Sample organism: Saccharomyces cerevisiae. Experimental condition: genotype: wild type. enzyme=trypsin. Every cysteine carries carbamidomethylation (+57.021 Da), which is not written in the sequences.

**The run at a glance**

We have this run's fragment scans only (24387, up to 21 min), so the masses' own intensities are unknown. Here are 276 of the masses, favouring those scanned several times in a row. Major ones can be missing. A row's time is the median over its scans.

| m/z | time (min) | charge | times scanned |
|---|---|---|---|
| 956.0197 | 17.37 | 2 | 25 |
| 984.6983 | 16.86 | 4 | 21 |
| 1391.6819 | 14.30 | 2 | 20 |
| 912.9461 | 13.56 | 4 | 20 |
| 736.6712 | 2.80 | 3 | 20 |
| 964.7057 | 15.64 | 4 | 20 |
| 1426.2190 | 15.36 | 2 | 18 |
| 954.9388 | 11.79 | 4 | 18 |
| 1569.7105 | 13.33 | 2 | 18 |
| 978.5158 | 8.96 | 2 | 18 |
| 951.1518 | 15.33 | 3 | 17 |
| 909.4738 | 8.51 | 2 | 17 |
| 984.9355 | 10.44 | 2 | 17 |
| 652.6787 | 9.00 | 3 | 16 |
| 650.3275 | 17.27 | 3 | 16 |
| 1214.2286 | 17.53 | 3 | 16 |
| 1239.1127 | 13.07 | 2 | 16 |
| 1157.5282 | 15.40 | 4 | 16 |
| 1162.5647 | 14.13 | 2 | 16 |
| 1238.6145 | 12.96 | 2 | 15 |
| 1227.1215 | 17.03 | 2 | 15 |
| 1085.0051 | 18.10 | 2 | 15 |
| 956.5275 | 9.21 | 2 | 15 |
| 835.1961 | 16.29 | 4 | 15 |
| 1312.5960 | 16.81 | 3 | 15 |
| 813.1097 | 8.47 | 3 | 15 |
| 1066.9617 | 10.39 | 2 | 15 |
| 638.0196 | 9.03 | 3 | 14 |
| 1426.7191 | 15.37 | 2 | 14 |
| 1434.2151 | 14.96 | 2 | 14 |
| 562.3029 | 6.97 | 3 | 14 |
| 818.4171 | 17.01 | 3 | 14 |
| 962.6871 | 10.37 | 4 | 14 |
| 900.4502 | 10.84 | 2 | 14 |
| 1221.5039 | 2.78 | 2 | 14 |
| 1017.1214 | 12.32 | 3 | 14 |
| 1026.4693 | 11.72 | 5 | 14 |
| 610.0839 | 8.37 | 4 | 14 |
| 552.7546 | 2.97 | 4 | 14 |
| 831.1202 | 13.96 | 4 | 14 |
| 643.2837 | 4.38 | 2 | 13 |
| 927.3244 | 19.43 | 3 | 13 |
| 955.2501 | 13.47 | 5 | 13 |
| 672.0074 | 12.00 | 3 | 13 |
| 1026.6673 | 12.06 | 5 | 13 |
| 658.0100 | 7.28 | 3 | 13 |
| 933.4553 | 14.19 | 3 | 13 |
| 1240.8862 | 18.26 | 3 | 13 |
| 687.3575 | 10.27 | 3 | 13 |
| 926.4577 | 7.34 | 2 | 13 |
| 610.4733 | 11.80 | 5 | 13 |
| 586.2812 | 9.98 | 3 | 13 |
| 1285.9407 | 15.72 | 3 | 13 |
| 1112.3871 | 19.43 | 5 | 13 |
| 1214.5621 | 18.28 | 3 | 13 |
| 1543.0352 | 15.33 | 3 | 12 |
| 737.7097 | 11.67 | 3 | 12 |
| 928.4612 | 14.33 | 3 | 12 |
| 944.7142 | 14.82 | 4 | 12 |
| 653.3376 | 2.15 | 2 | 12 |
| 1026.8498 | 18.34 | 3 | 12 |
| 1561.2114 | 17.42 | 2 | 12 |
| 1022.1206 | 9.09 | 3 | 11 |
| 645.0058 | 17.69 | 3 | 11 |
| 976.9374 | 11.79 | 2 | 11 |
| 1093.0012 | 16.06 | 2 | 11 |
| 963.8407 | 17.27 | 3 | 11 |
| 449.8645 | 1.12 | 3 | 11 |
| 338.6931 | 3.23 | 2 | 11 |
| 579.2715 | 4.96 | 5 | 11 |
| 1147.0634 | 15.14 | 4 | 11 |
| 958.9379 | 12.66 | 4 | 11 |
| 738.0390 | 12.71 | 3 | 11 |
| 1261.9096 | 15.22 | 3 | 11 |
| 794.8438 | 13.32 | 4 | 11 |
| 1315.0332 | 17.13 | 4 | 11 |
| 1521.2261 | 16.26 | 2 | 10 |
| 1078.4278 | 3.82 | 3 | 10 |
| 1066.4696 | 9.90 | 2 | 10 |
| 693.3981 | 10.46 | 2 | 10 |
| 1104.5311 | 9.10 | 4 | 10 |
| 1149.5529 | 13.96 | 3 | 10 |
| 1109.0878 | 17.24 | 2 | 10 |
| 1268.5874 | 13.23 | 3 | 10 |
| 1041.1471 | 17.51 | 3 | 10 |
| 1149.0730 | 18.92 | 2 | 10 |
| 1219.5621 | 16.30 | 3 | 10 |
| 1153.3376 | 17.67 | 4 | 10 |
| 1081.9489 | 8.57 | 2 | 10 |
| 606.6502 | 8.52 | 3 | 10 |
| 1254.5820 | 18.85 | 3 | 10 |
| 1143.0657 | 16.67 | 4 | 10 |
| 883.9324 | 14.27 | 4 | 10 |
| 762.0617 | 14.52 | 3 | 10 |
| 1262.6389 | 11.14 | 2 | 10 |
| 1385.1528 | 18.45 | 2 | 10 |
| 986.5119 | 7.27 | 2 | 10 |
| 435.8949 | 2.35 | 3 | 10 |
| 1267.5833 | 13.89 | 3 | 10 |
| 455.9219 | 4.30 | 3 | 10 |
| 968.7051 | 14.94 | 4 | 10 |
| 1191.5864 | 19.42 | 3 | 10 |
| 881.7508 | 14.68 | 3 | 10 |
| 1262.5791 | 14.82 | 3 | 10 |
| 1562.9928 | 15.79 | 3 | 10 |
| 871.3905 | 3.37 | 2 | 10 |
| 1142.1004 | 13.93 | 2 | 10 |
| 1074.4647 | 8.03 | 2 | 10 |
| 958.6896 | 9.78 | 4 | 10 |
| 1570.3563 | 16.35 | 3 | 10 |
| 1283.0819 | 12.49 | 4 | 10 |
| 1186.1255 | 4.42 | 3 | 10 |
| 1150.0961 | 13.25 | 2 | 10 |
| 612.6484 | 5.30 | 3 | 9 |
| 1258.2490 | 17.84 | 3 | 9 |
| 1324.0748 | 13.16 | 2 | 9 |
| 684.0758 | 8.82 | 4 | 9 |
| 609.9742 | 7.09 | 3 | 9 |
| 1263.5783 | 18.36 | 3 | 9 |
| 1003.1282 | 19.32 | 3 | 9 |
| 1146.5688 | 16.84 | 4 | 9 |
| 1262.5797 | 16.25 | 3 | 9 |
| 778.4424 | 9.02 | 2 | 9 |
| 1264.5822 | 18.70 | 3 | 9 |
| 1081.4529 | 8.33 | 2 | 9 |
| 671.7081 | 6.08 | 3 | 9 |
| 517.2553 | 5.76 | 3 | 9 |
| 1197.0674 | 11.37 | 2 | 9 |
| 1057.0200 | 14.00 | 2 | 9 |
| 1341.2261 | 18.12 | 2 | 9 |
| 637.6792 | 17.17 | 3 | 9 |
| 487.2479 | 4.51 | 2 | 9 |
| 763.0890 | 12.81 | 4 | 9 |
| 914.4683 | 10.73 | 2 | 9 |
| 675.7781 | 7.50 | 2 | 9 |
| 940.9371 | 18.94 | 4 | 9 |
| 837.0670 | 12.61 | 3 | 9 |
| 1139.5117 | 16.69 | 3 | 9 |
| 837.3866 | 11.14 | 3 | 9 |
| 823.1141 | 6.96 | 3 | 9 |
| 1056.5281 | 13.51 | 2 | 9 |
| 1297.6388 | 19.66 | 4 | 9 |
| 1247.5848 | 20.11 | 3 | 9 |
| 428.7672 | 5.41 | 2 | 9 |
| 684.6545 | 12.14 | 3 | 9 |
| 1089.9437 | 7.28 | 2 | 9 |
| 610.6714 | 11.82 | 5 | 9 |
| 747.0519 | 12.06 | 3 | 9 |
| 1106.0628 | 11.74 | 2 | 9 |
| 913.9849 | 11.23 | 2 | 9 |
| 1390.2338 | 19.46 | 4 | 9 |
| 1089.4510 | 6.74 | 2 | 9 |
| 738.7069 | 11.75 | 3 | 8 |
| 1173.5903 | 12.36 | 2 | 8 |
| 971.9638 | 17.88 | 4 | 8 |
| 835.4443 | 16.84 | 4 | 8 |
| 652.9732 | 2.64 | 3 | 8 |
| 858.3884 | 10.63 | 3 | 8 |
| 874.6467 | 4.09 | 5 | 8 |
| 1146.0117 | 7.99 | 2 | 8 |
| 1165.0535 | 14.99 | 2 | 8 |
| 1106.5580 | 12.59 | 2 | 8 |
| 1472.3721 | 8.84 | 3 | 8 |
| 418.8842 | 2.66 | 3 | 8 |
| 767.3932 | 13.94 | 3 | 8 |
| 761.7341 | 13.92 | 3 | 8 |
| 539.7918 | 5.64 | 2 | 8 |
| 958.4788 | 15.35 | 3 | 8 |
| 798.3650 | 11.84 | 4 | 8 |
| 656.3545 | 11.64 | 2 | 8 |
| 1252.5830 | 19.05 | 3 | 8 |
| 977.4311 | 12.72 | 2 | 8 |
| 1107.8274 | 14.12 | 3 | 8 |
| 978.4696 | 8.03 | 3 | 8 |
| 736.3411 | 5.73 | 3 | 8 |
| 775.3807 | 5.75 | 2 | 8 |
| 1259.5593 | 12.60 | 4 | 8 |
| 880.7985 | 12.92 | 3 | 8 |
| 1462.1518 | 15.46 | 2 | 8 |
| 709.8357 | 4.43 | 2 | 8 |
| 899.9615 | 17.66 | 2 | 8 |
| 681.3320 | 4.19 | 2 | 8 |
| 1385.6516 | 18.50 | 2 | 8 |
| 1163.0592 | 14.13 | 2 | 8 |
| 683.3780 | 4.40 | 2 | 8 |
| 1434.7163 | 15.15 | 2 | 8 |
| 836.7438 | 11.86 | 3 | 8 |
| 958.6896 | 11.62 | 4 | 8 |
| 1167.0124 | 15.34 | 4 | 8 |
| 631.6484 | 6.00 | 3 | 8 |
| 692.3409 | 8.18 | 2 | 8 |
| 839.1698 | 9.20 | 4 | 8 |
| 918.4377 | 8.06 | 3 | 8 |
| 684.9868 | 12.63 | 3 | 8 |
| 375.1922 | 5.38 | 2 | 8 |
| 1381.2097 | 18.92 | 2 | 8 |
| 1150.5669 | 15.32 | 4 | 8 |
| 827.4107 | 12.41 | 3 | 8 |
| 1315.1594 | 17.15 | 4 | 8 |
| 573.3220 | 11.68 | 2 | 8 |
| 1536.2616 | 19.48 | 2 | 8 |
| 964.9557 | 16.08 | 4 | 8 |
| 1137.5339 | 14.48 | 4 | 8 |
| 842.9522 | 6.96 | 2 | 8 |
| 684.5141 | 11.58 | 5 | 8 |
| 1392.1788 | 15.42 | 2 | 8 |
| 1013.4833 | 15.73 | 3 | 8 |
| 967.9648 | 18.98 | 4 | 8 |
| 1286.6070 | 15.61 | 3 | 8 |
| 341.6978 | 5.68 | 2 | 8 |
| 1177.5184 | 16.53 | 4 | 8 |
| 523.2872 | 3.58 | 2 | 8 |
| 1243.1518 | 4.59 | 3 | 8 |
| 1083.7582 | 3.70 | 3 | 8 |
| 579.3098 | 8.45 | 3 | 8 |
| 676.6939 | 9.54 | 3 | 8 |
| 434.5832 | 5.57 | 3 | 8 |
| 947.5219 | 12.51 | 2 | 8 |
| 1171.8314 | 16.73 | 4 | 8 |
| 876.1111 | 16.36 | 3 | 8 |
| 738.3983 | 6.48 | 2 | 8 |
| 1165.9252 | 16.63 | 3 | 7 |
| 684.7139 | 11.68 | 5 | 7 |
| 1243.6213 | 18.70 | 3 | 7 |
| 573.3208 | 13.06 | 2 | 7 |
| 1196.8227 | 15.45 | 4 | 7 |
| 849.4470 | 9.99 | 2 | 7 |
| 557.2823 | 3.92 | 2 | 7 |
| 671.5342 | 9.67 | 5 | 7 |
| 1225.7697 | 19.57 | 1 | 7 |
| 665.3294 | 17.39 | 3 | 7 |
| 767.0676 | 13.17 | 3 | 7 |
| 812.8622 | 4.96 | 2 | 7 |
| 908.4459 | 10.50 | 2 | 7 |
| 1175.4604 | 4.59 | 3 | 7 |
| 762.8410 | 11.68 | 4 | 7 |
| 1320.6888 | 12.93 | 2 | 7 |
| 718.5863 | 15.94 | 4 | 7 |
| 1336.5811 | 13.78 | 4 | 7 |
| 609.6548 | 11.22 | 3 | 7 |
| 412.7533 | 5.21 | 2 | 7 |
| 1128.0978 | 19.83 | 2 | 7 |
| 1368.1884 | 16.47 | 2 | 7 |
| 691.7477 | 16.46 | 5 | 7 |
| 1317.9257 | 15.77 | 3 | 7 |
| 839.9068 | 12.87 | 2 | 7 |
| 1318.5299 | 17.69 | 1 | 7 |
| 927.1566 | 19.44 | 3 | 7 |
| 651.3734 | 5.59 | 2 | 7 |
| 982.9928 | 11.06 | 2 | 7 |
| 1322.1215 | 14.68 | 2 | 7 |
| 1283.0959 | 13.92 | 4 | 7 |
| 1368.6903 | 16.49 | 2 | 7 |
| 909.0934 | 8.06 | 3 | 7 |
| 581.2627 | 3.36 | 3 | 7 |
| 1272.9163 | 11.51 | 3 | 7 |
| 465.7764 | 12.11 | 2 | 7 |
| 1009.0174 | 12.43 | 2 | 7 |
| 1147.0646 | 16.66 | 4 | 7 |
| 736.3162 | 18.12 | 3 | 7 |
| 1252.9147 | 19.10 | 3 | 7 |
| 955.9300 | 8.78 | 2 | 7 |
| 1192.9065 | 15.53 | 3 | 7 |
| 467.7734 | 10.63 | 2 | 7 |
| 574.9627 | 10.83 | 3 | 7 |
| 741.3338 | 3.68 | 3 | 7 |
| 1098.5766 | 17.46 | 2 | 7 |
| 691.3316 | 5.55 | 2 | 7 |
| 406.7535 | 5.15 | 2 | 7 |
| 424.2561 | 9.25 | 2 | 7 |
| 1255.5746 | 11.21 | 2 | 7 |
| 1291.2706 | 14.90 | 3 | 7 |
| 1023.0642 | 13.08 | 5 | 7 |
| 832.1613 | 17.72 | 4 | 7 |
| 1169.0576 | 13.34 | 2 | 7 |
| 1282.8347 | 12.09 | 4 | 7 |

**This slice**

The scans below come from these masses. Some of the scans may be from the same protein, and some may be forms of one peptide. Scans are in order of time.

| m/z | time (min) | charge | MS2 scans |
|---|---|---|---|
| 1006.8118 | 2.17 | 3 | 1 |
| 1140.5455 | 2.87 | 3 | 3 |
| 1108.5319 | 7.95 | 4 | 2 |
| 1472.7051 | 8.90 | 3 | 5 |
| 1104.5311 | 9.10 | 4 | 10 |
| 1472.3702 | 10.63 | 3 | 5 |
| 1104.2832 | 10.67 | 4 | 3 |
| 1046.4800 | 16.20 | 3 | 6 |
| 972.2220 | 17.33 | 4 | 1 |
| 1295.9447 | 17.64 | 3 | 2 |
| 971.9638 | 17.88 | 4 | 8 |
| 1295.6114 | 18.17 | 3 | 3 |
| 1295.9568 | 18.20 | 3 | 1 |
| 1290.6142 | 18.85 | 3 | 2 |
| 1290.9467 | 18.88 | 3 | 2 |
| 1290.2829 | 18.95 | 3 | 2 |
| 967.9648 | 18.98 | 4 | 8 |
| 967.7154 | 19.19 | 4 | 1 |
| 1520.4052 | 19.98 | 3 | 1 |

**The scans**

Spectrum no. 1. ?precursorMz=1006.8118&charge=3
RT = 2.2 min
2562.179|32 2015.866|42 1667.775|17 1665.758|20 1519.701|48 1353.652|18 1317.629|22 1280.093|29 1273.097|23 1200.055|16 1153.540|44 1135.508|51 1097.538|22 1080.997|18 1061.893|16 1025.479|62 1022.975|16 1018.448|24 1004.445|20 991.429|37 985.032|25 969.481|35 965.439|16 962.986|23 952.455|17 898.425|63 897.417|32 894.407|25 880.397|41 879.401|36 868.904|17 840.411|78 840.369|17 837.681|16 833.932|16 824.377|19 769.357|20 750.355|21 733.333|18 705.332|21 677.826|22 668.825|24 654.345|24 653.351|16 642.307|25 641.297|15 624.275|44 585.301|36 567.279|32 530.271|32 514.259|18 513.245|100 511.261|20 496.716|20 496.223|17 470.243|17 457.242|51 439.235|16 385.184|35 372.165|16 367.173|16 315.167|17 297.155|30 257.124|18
Peptide call: AATAAAQQQQQQQQQQQQQQQQHQTQ
Confidence in the match: high, 98%
Lower-ranked matches: nothing close
Protein: Cyclin-dependent kinases regulatory subunit (CKS1, P20486)
Ions assigned: 513.25 [y4] | 1025.48 [y8] | 457.24 [b6] | 1519.70 [y12-H2O] | 1153.54 [y9] | 624.28 [y5-NH3] | 880.40 [y7-NH3] | 585.30 [b7] | 879.40 [y7-H2O] | 969.48 [b10] | 385.18 [y6 2+] | 897.42 [y7] | 2562.18 [y20] | 297.16 [b4-H2O] | 1273.10 [y20-NH3 2+] | 1097.54 [b11] | 705.33 [y11 2+] | 769.36 [y6] | 1665.76 [y13] | 1353.65 [b13] | 1081.00 [y17-NH3 2+] | 257.12 [y4 2+] | 952.46 [b10-NH3] | 315.17 [b4] | 496.22 [y4-NH3] | 439.24 [b6-H2O] | 367.17 [int(HQT)] | 641.30 [y5]

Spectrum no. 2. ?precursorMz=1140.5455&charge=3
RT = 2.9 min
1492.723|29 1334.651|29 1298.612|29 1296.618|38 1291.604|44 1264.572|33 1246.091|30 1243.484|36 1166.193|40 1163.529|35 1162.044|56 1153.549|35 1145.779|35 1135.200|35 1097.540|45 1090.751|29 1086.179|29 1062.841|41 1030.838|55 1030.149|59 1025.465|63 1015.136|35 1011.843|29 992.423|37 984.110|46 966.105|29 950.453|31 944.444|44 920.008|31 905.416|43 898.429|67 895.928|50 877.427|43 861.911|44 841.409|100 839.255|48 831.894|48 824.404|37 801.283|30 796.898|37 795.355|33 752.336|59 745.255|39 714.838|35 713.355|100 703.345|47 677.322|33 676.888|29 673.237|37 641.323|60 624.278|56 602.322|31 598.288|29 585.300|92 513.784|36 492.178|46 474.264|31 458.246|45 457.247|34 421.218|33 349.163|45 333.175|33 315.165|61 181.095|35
Against scan 1, the neutral mass is about 401.20 Da heavier. Shared peaks include scan 1's b4, b6, b7 and b11. Shifted by that mass: that scan's y7 to 1298.61 (y11 here).
Peptide call: AATAAAQQQQQQQQQQQQQQQQHQTQSISN
Confidence in the match: fairly high, 90%
Lower-ranked matches: nothing close
Protein: Cyclin-dependent kinases regulatory subunit (CKS1, P20486)
Ions assigned: 713.36 [b8] | 841.41 [b9] | 585.30 [b7] | 1025.47 [y9-NH3] | 315.17 [b4] | 1162.04 [y19 2+] | 1097.54 [b11] | 824.40 [b9-NH3] | 1153.55 [y19-NH3 2+] | 457.25 [b6] | 333.18 [y3] | 1298.61 [y11]

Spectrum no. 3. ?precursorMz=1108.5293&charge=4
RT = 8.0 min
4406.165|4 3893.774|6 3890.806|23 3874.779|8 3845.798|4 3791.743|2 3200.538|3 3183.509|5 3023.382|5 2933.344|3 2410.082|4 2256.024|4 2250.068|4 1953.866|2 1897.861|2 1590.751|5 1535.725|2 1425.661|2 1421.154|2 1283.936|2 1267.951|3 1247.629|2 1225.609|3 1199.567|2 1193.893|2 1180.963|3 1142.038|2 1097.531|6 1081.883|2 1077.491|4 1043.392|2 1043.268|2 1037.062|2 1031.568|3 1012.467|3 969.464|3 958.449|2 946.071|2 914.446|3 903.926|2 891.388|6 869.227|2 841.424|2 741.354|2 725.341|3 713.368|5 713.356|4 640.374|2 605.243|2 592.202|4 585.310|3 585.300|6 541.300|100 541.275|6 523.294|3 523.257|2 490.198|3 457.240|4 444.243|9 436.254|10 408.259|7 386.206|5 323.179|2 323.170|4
Against scan 2, the neutral mass is about 1011.47 Da heavier. The peaks in common include scan 2's b6, b7, b8, b9 and b11.
Peptide call: AATAAAQQQQQQQQQQQQQQQQHQTQSISNDM(ox)QVPPQIS
Confidence in the match: fairly high, 90%
Lower-ranked matches: nothing close
Protein: Cyclin-dependent kinases regulatory subunit (CKS1, P20486)
Ions assigned: 541.30 [y5] | 3890.81 [b34] | 436.25 [int(PPQI)] | 444.24 [y4] | 585.30 [b7] | 1097.53 [b11] | 3183.51 [b28-NH3] | 386.21 [b5] | 2250.07 [b20] | 323.17 [int(PPQ)] | 457.24 [b6] | 713.36 [b8] | 523.29 [y5-H2O] | 2933.34 [y25-NH3] | 1225.61 [b12] | 969.46 [b10] | 1012.47 [y9-H2O] | 3200.54 [b28] | 490.20 [int(DM(ox)QV)] | 640.37 [y6] | 841.42 [b9] | 3791.74 [b33] | 1535.73 [b27-NH3 2+]

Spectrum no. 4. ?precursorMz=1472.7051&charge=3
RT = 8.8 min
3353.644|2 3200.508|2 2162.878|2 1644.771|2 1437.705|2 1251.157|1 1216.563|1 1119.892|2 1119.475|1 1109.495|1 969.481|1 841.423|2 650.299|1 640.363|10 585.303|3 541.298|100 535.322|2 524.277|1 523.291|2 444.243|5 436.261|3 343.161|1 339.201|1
Peptide call: AATAAAQQQQQQQQQQQQQQQQHQTQSISNDMQVPPQIS selected as M+1
Confidence in the match: low, 40%
Lower-ranked matches: AATAAAQQQQQQQQQQQQQQQQHQTQSISN(deam)DMQVPPQIS - very low, 10%; anything else - low, 50%
Protein: Cyclin-dependent kinases regulatory subunit (CKS1, P20486), if the peptide is right
Ions assigned under the best match: 541.30 [y5] | 640.36 [y6] | 444.24 [y4] | 585.30 [b7] | 841.42 [b9] | 3200.51 [b28] | 523.29 [y5-H2O] | 1644.77 [y15] | 524.28 [y5-NH3] | 339.20 [int(PQI)] | 969.48 [b10]

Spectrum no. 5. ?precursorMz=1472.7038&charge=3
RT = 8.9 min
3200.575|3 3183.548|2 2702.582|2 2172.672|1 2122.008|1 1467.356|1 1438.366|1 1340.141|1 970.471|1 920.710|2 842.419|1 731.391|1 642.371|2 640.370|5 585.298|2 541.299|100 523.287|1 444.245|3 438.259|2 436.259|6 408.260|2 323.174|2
Peptide call: AATAAAQQQQQQQQQQQQQQQQHQTQSISNDMQVPPQIS selected as M+1
Confidence in the match: very low, 30%
Lower-ranked matches: AATAAAQQQQQQQQQQQQQQQQHQTQSISN(deam)DMQVPPQIS - very low, 5%; anything else - medium, 65%
Protein: Cyclin-dependent kinases regulatory subunit (CKS1, P20486), if the peptide is right
Ions assigned under the best match: 541.30 [y5] | 436.26 [int(PPQI)] | 640.37 [y6] | 444.25 [y4] | 3200.58 [b28] | 585.30 [b7] | 323.17 [int(PPQ)] | 3183.55 [b28-NH3] | 2122.01 [b19] | 523.29 [y5-H2O]

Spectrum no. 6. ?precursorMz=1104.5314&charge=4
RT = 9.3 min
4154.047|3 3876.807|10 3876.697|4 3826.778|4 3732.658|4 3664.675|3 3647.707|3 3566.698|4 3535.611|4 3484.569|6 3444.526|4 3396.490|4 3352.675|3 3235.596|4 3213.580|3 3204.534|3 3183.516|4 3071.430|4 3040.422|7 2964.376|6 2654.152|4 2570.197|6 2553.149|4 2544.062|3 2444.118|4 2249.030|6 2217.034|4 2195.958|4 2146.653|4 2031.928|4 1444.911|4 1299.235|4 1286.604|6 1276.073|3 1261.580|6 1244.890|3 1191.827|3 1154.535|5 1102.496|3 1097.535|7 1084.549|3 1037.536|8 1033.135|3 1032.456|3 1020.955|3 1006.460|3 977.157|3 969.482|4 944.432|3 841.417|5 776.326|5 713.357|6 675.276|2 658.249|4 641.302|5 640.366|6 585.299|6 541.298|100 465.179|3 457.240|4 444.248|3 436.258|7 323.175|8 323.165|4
Relative to scan 3, the neutral mass is about 15.99 Da lighter. The peaks in common include that scan's b7, b8, b9, b10, b11, y4, y5 and y6.
Peptide call: AATAAAQQQQQQQQQQQQQQQQHQTQSISNDMQVPPQIS
Confidence in the match: fairly high, 90%
Lower-ranked matches: nothing close
Protein: Cyclin-dependent kinases regulatory subunit (CKS1, P20486)
Ions assigned: 541.30 [y5] | 1097.54 [b11] | 436.26 [int(PPQI)] | 713.36 [b8] | 640.37 [y6] | 585.30 [b7] | 841.42 [b9] | 457.24 [b6] | 3183.52 [b28-NH3] | 969.48 [b10] | 444.25 [y4]

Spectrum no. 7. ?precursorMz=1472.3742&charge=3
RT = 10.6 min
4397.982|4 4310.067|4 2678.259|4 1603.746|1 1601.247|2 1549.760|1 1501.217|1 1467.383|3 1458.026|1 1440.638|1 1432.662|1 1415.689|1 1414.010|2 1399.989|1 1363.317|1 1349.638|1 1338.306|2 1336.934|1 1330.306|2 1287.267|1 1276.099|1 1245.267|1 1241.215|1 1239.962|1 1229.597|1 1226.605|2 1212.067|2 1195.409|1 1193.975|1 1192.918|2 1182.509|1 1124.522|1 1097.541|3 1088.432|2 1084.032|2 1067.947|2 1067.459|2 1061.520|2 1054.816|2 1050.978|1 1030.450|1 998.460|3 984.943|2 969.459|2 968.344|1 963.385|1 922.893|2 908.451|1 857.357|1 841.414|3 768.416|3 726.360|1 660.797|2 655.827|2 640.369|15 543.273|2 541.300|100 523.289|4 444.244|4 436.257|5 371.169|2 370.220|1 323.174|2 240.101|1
The same neutral mass as scan 6, at another charge. The peaks in common include scan 6's b9, b11, y4, y5 and y6.
Peptide call: AATAAAQQQQQQQQQQQQQQQQHQTQSISNDMQVPPQIS
Confidence in the match: fairly high, 90%
Lower-ranked matches: nothing close
Protein: Cyclin-dependent kinases regulatory subunit (CKS1, P20486)
Ions assigned: 541.30 [y5] | 640.37 [y6] | 436.26 [int(PPQI)] | 444.24 [y4] | 2678.26 [y23] | 4310.07 [b38] | 523.29 [y5-H2O] | 768.42 [y7] | 1097.54 [b11] | 841.41 [b9] | 969.46 [b10] | 323.17 [int(PPQ)] | 1415.69 [y13]

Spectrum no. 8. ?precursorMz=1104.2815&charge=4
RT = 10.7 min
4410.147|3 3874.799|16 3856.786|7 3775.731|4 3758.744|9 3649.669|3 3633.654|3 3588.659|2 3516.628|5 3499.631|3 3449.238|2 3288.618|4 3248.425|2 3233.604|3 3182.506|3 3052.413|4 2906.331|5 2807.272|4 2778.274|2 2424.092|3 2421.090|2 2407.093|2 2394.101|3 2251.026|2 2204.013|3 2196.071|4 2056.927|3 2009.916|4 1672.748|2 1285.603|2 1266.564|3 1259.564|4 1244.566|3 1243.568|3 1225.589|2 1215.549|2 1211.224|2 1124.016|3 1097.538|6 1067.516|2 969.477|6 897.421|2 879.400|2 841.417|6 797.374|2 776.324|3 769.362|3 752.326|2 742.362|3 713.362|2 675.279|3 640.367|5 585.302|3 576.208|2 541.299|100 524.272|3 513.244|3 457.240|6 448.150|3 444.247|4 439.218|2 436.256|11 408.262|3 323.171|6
Peptide call: none found

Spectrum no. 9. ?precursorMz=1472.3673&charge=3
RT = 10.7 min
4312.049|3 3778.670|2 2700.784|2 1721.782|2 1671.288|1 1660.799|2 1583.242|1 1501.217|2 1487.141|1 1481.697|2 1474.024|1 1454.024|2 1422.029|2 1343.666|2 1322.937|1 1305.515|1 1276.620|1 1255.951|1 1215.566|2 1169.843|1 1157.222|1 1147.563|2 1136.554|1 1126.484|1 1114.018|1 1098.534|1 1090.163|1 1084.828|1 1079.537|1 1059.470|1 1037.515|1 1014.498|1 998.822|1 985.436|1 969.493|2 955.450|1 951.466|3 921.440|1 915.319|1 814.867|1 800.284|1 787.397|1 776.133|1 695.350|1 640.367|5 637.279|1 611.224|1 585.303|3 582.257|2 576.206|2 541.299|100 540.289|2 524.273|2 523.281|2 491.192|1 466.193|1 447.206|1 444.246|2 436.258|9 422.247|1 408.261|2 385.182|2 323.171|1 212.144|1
Same neutral mass as scan 6, in a different charge state. Shared peaks include scan 6's b7, b10, y4, y5 and y6.
Peptide call: AATAAAQQQQQQQQQQQQQQQQHQTQSISNDMQVPPQIS
Confidence in the match: fairly high, 90%
Lower-ranked matches: nothing close
Protein: Cyclin-dependent kinases regulatory subunit (CKS1, P20486)
Ions assigned: 541.30 [y5] | 436.26 [int(PPQI)] | 640.37 [y6] | 585.30 [b7] | 951.47 [b10-H2O] | 385.18 [int(QQQ)] | 969.49 [b10] | 444.25 [y4] | 1215.57 [y11] | 524.27 [y5-NH3] | 523.28 [y5-H2O] | 1481.70 [b14] | 1147.56 [y20 2+] | 323.17 [int(PPQ)] | 955.45 [y17 2+] | 1079.54 [b11-H2O] | 695.35 [b8-H2O] | 1014.50 [y9]

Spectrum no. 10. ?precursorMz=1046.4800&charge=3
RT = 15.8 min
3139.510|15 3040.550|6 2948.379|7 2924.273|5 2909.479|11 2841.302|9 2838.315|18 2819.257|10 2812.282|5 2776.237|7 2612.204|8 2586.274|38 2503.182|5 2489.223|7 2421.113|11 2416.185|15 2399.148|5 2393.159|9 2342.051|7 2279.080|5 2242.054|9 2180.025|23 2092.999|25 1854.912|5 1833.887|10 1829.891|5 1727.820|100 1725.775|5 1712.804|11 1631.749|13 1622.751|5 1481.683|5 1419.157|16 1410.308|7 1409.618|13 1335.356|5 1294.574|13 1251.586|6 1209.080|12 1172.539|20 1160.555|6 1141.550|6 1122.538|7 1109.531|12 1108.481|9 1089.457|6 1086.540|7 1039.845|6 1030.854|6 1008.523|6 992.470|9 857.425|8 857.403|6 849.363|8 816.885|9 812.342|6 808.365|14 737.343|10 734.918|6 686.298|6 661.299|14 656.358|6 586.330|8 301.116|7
Peptide call: QGSGSGHSPSRGRHGSGLGHSSSHGQHGSGSGR selected as M+1
Confidence in the match: low, 55%
Lower-ranked matches: anything else - low, 45%
Protein: Hornerin (HRNR, Q86YZ3, Homo sapiens), a common contaminant, if the peptide is right
Ions assigned: 1409.62 [b30 2+] | 2421.11 [y25-H2O] | 992.47 [b21 2+] | 2342.05 [y24] | 1251.59 [b13] | 1481.68 [b32 2+]

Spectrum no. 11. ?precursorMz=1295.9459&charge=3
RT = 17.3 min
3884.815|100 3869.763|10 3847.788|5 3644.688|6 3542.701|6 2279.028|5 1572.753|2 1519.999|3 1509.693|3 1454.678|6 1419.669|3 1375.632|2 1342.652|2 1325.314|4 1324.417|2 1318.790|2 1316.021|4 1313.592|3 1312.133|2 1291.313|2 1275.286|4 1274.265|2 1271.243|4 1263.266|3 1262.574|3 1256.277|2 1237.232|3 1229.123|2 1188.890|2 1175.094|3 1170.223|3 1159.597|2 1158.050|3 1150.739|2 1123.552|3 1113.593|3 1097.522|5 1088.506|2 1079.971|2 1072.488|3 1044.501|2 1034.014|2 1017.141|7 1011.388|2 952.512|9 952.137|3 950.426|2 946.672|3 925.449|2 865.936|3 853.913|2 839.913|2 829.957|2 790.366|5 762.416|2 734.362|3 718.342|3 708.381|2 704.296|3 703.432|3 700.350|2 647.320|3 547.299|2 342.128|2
Peptide call: KQVTLTCM(ox)VTDFMPEDIYVEWTNN(deam)GKTELNYK selected as M+1
Confidence in the match: low, 45%
Lower-ranked matches: KQVTLTCM(ox)VTDFMPEDIYVEWTNNGKTELNYK selected as M+2 - very low, 5%; anything else - low, 50%
Deamidation and a 13C precursor both add about 1 Da.
Ions assigned under the best match: 3884.82 [precursor] | 952.51 [y8] | 790.37 [y13-H2O 2+] | 647.32 [b11 2+] | 1044.50 [y17 2+] | 839.91 [y14-H2O 2+]

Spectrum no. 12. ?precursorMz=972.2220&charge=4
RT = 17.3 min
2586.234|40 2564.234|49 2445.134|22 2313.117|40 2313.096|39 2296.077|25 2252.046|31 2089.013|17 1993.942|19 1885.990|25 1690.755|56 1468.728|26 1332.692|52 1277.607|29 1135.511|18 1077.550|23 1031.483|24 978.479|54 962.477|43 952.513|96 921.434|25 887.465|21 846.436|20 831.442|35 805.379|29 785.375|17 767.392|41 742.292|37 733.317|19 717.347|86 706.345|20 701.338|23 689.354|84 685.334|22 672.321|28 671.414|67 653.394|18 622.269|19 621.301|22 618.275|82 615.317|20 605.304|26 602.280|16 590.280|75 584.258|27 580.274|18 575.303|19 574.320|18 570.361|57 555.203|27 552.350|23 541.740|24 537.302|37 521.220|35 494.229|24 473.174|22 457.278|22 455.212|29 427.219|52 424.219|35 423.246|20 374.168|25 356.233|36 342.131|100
Peptide call: KQVTLTCM(ox)VTDFMPEDIYVEWTNNGKTELNYK selected as M+2
Confidence in the match: low, 45%
Lower-ranked matches: KQVTLTCM(ox)VTDFMPEDIYVEWTNN(deam)GKTELNYK selected as M+1 - very low, 30%; KQVTLTCMVTDFM(ox)PEDIYVEWTNNGKTELNYK selected as M+2 - very low, 10%; anything else - very low, 15%
Ions assigned under the best match: 342.13 [int(PED)] | 952.51 [y8] | 717.35 [int(PEDIYV)] | 618.28 [int(PEDIY)] | 671.41 [b6] | 570.36 [b5] | 978.48 [b8] | 767.39 [y6] | 2313.10 [y19] | 537.30 [y4] | 356.23 [b3] | 424.22 [y3] | 831.44 [b7] | 455.21 [int(PEDI)] | 2296.08 [y19-NH3] | 921.43 [y15-NH3 2+] | 552.35 [b5-H2O] | 1077.55 [b9] | 457.28 [b4] | 473.17 [int(MPED)] | 653.39 [b6-H2O]

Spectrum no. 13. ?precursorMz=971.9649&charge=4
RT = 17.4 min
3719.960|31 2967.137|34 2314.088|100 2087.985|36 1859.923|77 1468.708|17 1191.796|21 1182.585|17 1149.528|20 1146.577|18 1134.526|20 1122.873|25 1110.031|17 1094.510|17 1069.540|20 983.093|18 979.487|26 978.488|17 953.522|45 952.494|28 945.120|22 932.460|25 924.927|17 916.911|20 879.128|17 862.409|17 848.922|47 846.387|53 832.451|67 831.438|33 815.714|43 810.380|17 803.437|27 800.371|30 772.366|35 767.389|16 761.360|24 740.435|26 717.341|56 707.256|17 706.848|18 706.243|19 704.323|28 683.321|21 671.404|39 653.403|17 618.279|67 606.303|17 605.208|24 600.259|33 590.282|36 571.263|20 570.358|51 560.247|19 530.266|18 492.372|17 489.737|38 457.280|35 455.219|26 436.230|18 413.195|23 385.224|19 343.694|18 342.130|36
Peptide call: KQVTLTCM(ox)VTDFMPEDIYVEWTNN(deam)GKTELNYK
Confidence in the match: medium, 80%
Lower-ranked matches: KQVTLTCM(ox)VTDFMPEDIYVEWTN(deam)NGKTELNYK - very low, 10%
Too few site-determining ions to place the modification firmly.
Ions assigned under the best match: 2314.09 [y19] | 618.28 [int(PEDIY)] | 717.34 [int(PEDIYV)] | 570.36 [b5] | 848.92 [y14 2+] | 815.71 [y20 3+] | 671.40 [b6] | 489.74 [b8 2+] | 2087.99 [y17] | 342.13 [int(PED)] | 457.28 [b4] | 831.44 [b7] | 952.49 [y8] | 803.44 [a7] | 530.27 [b9-H2O 2+] | 653.40 [b6-H2O] | 978.49 [b8] | 1468.71 [y12] | 767.39 [y6]

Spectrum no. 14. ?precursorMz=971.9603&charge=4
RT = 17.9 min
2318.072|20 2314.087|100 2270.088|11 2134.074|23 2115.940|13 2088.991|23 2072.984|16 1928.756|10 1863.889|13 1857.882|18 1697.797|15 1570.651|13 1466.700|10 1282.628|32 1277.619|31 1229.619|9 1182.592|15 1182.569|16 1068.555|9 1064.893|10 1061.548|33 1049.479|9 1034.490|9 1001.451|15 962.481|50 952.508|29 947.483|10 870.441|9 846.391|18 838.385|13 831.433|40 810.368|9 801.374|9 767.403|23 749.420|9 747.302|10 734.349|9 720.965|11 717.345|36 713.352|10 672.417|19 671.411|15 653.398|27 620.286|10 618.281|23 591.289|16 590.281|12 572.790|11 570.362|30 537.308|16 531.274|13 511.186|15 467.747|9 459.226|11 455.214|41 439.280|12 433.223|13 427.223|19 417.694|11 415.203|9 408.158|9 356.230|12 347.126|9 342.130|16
Peptide call: KQVTLTCMVTDFM(ox)PEDIYVEWTNN(deam)GKTELNYK
Confidence in the match: medium, 80%
Lower-ranked matches: KQVTLTCMVTDFM(ox)PEDIYVEWTN(deam)NGKTELNYK - very low, 10%
Too few site-determining ions to place the modification firmly.
Ions assigned under the best match: 2314.09 [y19] | 962.48 [b8] | 455.21 [int(PEDI)] | 831.43 [b7] | 717.35 [int(PEDIYV)] | 1061.55 [b9] | 1282.63 [y11] | 1277.62 [b11] | 570.36 [b5] | 952.51 [y8] | 653.40 [b6-H2O] | 618.28 [int(PEDIY)] | 767.40 [y6] | 591.29 [y10 2+] | 537.31 [y4] | 342.13 [int(PED)] | 511.19 [int(TDFM(ox))] | 671.41 [b6] | 531.27 [b9 2+] | 356.23 [b3] | 572.79 [b10-H2O 2+] | 2270.09 [b19-H2O] | 467.75 [y8-H2O 2+]

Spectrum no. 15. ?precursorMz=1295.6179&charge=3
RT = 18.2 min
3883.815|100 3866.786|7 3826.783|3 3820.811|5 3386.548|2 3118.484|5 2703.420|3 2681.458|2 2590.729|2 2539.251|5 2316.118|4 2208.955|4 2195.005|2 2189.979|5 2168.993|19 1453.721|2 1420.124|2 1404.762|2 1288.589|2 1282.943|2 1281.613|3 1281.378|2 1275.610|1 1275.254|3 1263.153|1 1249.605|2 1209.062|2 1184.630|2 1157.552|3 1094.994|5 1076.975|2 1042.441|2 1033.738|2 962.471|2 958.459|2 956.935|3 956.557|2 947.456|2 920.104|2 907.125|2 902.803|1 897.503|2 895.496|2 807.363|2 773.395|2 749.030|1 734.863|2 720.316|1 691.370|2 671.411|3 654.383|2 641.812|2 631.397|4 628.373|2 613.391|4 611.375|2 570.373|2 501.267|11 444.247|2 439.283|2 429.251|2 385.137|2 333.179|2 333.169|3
Peptide call: KQVTLTCMVTDFM(ox)PEDIYVEWTNN(deam)GKTELNYK
Confidence in the match: low, 55%
Lower-ranked matches: KQVTLTCM(ox)VTDFMPEDIYVEWTN(deam)NGKTELNYK - very low, 20%; KQVTLTCMVTDFM(ox)PEDIYVEWTN(deam)NGKTELNYK - very low, 10%; anything else - very low, 15%
Too few site-determining ions to place the modification firmly.
Ions assigned under the best match: 1094.99 [b18 2+] | 956.94 [b16 2+] | 671.41 [b6] | 1157.55 [y19 2+] | 734.86 [y12 2+] | 962.47 [b8] | 1209.06 [b20 2+] | 654.38 [b6-NH3] | 895.50 [y7] | 641.81 [y11 2+]

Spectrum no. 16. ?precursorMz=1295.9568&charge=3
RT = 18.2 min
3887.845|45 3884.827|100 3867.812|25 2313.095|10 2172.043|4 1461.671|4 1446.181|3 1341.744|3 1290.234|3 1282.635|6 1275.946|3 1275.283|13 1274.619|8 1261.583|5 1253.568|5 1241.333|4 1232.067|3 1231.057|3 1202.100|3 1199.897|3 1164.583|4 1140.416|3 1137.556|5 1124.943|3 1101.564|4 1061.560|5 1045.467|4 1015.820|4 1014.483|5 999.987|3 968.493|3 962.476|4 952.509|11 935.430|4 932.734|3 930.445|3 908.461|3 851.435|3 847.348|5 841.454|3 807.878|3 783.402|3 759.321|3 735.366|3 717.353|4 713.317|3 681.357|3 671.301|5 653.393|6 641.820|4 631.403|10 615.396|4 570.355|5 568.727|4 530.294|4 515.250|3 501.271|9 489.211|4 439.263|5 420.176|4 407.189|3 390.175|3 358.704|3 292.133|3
Peptide call: KQVTLTCMVTDFM(ox)PEDIYVEWTNN(deam)GKTELNYK selected as M+1
Confidence in the match: low, 50%
Lower-ranked matches: anything else - low, 50%
Ions assigned: 3884.83 [precursor] | 952.51 [y8] | 1282.64 [y11] | 653.39 [b6-H2O] | 570.36 [b5] | 439.26 [b4-H2O] | 1061.56 [b9] | 962.48 [b8] | 641.82 [y11 2+] | 1231.06 [y20 2+] | 930.45 [y15 2+] | 407.19 [y3-NH3]

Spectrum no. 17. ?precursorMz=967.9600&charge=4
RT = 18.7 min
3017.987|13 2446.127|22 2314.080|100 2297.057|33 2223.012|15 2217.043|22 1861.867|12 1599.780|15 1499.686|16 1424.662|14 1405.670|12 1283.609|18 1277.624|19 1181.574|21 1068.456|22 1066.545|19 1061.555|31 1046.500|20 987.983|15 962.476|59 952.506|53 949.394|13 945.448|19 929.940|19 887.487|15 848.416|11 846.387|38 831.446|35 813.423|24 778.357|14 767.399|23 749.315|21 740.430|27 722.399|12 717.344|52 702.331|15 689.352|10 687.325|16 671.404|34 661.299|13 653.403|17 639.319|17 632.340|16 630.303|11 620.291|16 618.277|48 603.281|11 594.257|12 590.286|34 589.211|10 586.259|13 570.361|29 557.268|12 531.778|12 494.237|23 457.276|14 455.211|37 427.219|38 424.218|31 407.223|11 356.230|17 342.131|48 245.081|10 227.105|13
Peptide call: KQVTLTCMVTDFMPEDIYVEWTN(deam)NGKTELNYK
Confidence in the match: low, 40%
Lower-ranked matches: KQVTLTCMVTDFMPEDIYVEWTNN(deam)GKTELNYK - very low, 35%; KQVTLTCMVTDFMPEDIYVEWTNNGKTELNYK selected as M+1 - very low, 5%; anything else - very low, 20%
Ions assigned under the best match: 2314.08 [y19] | 962.48 [b8] | 952.51 [y8] | 717.34 [int(PEDIYV)] | 342.13 [int(PED)] | 618.28 [int(PEDIY)] | 455.21 [int(PEDI)] | 831.45 [b7] | 671.40 [b6] | 2297.06 [y19-NH3] | 424.22 [y3] | 1061.56 [b9] | 570.36 [b5] | 813.42 [b7-H2O] | 767.40 [y6] | 2217.04 [y18] | 1181.57 [y10] | 1066.55 [y9] | 945.45 [b8-NH3] | 1277.62 [b11] | 639.32 [b11 2+] | 653.40 [b6-H2O] | 356.23 [b3] | 457.28 [b4] | 778.36 [b13 2+] | 227.11 [int(PE)] | 1861.87 [b31 2+] | 630.30 [b11-H2O 2+] | 407.22 [b7-H2O 2+]

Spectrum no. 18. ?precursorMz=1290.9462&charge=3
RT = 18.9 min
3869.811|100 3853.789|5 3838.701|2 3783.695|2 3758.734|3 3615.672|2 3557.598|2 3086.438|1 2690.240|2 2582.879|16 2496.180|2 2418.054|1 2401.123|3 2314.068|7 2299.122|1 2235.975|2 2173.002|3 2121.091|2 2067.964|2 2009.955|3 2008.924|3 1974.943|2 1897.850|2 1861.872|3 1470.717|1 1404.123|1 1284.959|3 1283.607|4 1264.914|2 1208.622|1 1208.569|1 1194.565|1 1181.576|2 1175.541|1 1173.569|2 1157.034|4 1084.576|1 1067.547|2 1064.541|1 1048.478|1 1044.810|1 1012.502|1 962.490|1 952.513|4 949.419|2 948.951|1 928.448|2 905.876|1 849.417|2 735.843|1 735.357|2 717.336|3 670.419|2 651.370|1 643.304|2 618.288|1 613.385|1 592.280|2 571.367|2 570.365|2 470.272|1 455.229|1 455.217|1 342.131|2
Peptide call: KQVTLTCMVTDFMPEDIYVEWTNN(deam)GKTELNYK selected as M+2
Confidence in the match: medium, 80%
Lower-ranked matches: anything else - very low, 20%
Ions assigned: 2314.07 [y19] | 952.51 [y8] | 2009.96 [b17] | 2401.12 [b20] | 2173.00 [b18] | 1861.87 [b31 2+] | 1067.55 [y9] | 571.37 [b5 isotope] | 570.37 [b5] | 1181.58 [y10] | 2690.24 [y22-NH3] | 948.95 [b16 2+] | 962.49 [b8]

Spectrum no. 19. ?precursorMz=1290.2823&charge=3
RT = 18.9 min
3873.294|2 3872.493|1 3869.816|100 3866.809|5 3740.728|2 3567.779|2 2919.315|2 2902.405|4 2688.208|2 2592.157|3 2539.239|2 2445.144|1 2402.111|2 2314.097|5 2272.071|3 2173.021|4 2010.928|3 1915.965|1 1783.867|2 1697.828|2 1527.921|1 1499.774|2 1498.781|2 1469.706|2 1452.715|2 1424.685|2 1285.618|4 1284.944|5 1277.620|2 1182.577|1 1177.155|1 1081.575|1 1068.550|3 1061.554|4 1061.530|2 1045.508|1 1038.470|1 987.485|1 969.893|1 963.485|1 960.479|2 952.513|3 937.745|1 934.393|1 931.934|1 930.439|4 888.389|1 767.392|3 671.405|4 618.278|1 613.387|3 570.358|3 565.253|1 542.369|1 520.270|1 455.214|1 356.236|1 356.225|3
Peptide call: KQVTLTCMVTDFMPEDIYVEWTNN(deam)GKTELNYK
Confidence in the match: medium, 75%
Lower-ranked matches: KQVTLTCMVTDFMPEDIYVEWTN(deam)NGKTELNYK - very low, 10%; anything else - very low, 15%
Too few site-determining ions to place the modification firmly.
Ions assigned under the best match: 2314.10 [y19] | 930.44 [y15 2+] | 671.41 [b6] | 1061.55 [b9] | 2173.02 [b18] | 2592.16 [y21] | 767.39 [y6] | 2272.07 [b19] | 570.36 [b5] | 356.23 [b3] | 952.51 [y8] | 3740.73 [y31] | 2688.21 [b22] | 1424.69 [b12] | 1277.62 [b11] | 618.28 [int(PEDIY)] | 455.21 [int(PEDI)] | 2445.14 [y20] | 542.37 [a5] | 520.27 [y4-NH3]

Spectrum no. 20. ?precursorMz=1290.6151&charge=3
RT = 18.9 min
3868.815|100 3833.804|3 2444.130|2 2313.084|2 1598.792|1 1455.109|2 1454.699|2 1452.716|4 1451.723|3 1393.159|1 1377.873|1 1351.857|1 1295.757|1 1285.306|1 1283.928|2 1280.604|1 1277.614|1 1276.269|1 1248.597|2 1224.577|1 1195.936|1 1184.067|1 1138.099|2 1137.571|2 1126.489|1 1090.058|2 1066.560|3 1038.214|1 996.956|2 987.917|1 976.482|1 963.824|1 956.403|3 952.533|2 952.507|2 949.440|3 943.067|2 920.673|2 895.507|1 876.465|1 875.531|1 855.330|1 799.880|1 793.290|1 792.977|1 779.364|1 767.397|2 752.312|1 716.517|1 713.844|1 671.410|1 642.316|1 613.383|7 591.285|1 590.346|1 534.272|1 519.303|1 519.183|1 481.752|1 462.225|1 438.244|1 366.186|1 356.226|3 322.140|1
Peptide call: KQVTLTCMVTDFMPEDIYVEWTNNGKTELNYK selected as M+2
Confidence in the match: medium, 80%
Lower-ranked matches: KQVTLTCMVTDFMPEDIYVEWTNN(deam)GKTELNYK selected as M+1 - very low, 5%; anything else - very low, 15%
Deamidation and a 13C precursor both add about 1 Da.
Ions assigned under the best match: 1066.56 [y9] | 356.23 [b3] | 2444.13 [y20] | 2313.08 [y19] | 996.96 [b17-NH3 2+] | 767.40 [y6] | 1283.93 [precursor-H2O 3+] | 952.51 [y8] | 1393.16 [b23-NH3 2+] | 1277.61 [b11] | 481.75 [b8 2+] | 671.41 [b6]

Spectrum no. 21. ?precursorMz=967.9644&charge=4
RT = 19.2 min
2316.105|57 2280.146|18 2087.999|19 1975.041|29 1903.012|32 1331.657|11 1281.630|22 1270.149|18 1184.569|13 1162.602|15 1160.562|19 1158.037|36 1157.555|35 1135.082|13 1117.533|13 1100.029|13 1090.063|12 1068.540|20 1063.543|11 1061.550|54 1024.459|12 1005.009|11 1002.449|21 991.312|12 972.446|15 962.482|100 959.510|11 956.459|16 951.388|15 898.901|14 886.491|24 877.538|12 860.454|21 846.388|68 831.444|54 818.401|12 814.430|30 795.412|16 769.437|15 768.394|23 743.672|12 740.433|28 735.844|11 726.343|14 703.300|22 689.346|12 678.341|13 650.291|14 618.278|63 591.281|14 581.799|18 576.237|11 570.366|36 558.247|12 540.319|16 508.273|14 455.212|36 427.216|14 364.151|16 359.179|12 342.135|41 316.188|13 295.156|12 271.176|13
Peptide call: KQVTLTCMVTDFMPEDIYVEWTNNGKTELN(deam)YK
Confidence in the match: very low, 25%
Lower-ranked matches: KQVTLTCMVTDFMPEDIYVEWTNN(deam)GKTELNYK - very low, 15%; anything else - low, 60%
Too few site-determining ions to place the modification firmly.
Ions assigned under the best match: 962.48 [b8] | 618.28 [int(PEDIY)] | 831.44 [b7] | 1061.55 [b9] | 455.21 [int(PEDI)] | 570.37 [b5] | 1157.56 [y19 2+] | 2088.00 [y17] | 581.80 [b10 2+] | 364.15 [int(TDF)] | 1162.60 [b10] | 726.34 [y12-NH3 2+] | 1100.03 [y18-H2O 2+] | 316.19 [int(TLT)]

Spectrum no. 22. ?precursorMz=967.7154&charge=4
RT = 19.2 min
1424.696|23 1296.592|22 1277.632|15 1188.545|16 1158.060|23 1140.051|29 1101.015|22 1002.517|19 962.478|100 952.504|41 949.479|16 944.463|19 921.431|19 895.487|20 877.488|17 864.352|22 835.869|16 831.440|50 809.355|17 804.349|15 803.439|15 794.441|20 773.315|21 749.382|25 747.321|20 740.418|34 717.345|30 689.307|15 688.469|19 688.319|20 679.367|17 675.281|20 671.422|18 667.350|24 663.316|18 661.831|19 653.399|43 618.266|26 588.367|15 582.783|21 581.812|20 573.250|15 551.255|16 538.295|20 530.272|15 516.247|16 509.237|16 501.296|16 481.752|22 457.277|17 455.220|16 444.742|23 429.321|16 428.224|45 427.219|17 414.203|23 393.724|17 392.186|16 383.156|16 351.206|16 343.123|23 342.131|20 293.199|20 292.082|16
Peptide call: KQVTLTCMVTDFMPEDIYVEWTNNGKTELNYK
Confidence in the match: fairly high, 90%
Lower-ranked matches: nothing close
Ions assigned: 962.48 [b8] | 831.44 [b7] | 653.40 [b6-H2O] | 952.50 [y8] | 717.35 [int(PEDIYV)] | 749.38 [y6-H2O] | 1424.70 [b12] | 481.75 [b8 2+] | 895.49 [y7] | 581.81 [b10 2+] | 342.13 [int(PED)] | 944.46 [b8-H2O] | 921.43 [y15-NH3 2+] | 671.42 [b6] | 457.28 [b4] | 877.49 [y7-H2O] | 516.25 [int(VEWT)] | 1277.63 [b11]

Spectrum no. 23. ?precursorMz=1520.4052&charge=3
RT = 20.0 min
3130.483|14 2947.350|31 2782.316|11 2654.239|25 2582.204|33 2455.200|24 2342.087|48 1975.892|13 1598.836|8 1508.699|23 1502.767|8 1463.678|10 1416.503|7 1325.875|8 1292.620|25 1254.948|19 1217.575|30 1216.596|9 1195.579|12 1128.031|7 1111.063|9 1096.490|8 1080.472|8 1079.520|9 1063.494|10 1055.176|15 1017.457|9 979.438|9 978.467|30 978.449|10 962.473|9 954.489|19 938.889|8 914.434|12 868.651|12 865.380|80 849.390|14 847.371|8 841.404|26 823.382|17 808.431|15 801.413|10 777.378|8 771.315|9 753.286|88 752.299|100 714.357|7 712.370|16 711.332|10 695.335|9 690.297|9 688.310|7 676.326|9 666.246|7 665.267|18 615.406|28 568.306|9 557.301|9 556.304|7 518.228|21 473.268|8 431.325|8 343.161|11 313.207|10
Peptide call: LDNLQQEIDFLTALYQAELSQM(ox)QTQISETNVILSM(ox)DNNR
Confidence in the match: fairly high, 90%
Lower-ranked matches: nothing close
Protein: Keratin, type II cytoskeletal 1 (KRT1, P04264, Homo sapiens) (or a close relative), a common contaminant
Ions assigned: 752.30 [y6] | 865.38 [y7] | 978.47 [y8] | 841.40 [b7] | 2654.24 [y23] | 1292.62 [y11] | 1508.70 [y13] | 518.23 [y4] | 954.49 [b8] | 665.27 [y5] | 2782.32 [y24] | 343.16 [b3] | 1063.49 [y18 2+] | 711.33 [y12 2+] | 695.34 [b6-NH3] | 847.37 [y7-H2O]

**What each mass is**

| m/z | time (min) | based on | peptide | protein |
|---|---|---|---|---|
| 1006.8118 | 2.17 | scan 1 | AATAAAQQQQQQQQQQQQQQQQHQTQ | CKS1 |
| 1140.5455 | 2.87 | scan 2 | AATAAAQQQQQQQQQQQQQQQQHQTQSISN | CKS1 |
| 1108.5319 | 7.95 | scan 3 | AATAAAQQQQQQQQQQQQQQQQHQTQSISNDM(ox)QVPPQIS | CKS1 |
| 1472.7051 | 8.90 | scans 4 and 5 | AATAAAQQQQQQQQQQQQQQQQHQTQSISNDMQVPPQIS selected as M+1 (only a guess) | CKS1, if the peptide is right |
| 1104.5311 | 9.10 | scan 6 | AATAAAQQQQQQQQQQQQQQQQHQTQSISNDMQVPPQIS | CKS1 |
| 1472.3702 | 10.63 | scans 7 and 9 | AATAAAQQQQQQQQQQQQQQQQHQTQSISNDMQVPPQIS | CKS1 |
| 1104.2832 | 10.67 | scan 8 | unknown | - |
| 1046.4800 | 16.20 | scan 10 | QGSGSGHSPSRGRHGSGLGHSSSHGQHGSGSGR selected as M+1 (uncertain) | HRNR of Homo sapiens, a contaminant, if the peptide is right |
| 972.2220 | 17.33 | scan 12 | KQVTLTCM(ox)VTDFMPEDIYVEWTNNGKTELNYK selected as M+2 (modification uncertain) | - |
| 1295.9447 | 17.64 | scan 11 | KQVTLTCM(ox)VTDFMPEDIYVEWTNN(deam)GKTELNYK selected as M+1 (only a guess) | - |
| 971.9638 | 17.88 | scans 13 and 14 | KQVTLTCMVTDFM(ox)PEDIYVEWTNN(deam)GKTELNYK (site uncertain) | - |
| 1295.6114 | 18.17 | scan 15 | KQVTLTCMVTDFM(ox)PEDIYVEWTNN(deam)GKTELNYK (site uncertain) | - |
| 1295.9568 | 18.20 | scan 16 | KQVTLTCMVTDFM(ox)PEDIYVEWTNN(deam)GKTELNYK selected as M+1 (uncertain) | - |
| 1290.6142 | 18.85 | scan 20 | KQVTLTCMVTDFMPEDIYVEWTNNGKTELNYK selected as M+2 (uncertain) | - |
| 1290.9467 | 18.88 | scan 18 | KQVTLTCMVTDFMPEDIYVEWTNN(deam)GKTELNYK selected as M+2 (uncertain) | - |
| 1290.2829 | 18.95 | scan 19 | KQVTLTCMVTDFMPEDIYVEWTNN(deam)GKTELNYK (site uncertain) | - |
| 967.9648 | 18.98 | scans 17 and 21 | KQVTLTCMVTDFMPEDIYVEWTN(deam)NGKTELNYK (modification uncertain) | - |
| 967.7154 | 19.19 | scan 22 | KQVTLTCMVTDFMPEDIYVEWTNNGKTELNYK | - |
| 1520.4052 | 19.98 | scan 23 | LDNLQQEIDFLTALYQAELSQM(ox)QTQISETNVILSM(ox)DNNR | KRT1 of Homo sapiens (or a close relative), a contaminant |

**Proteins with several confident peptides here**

- Scans 1, 2, 3, 6, 7 and 9: 3 peptides of Cyclin-dependent kinases regulatory subunit (CKS1, P20486). These scans cover residues 112-150 of its 150 residues. Scans 4 and 5 may belong here too.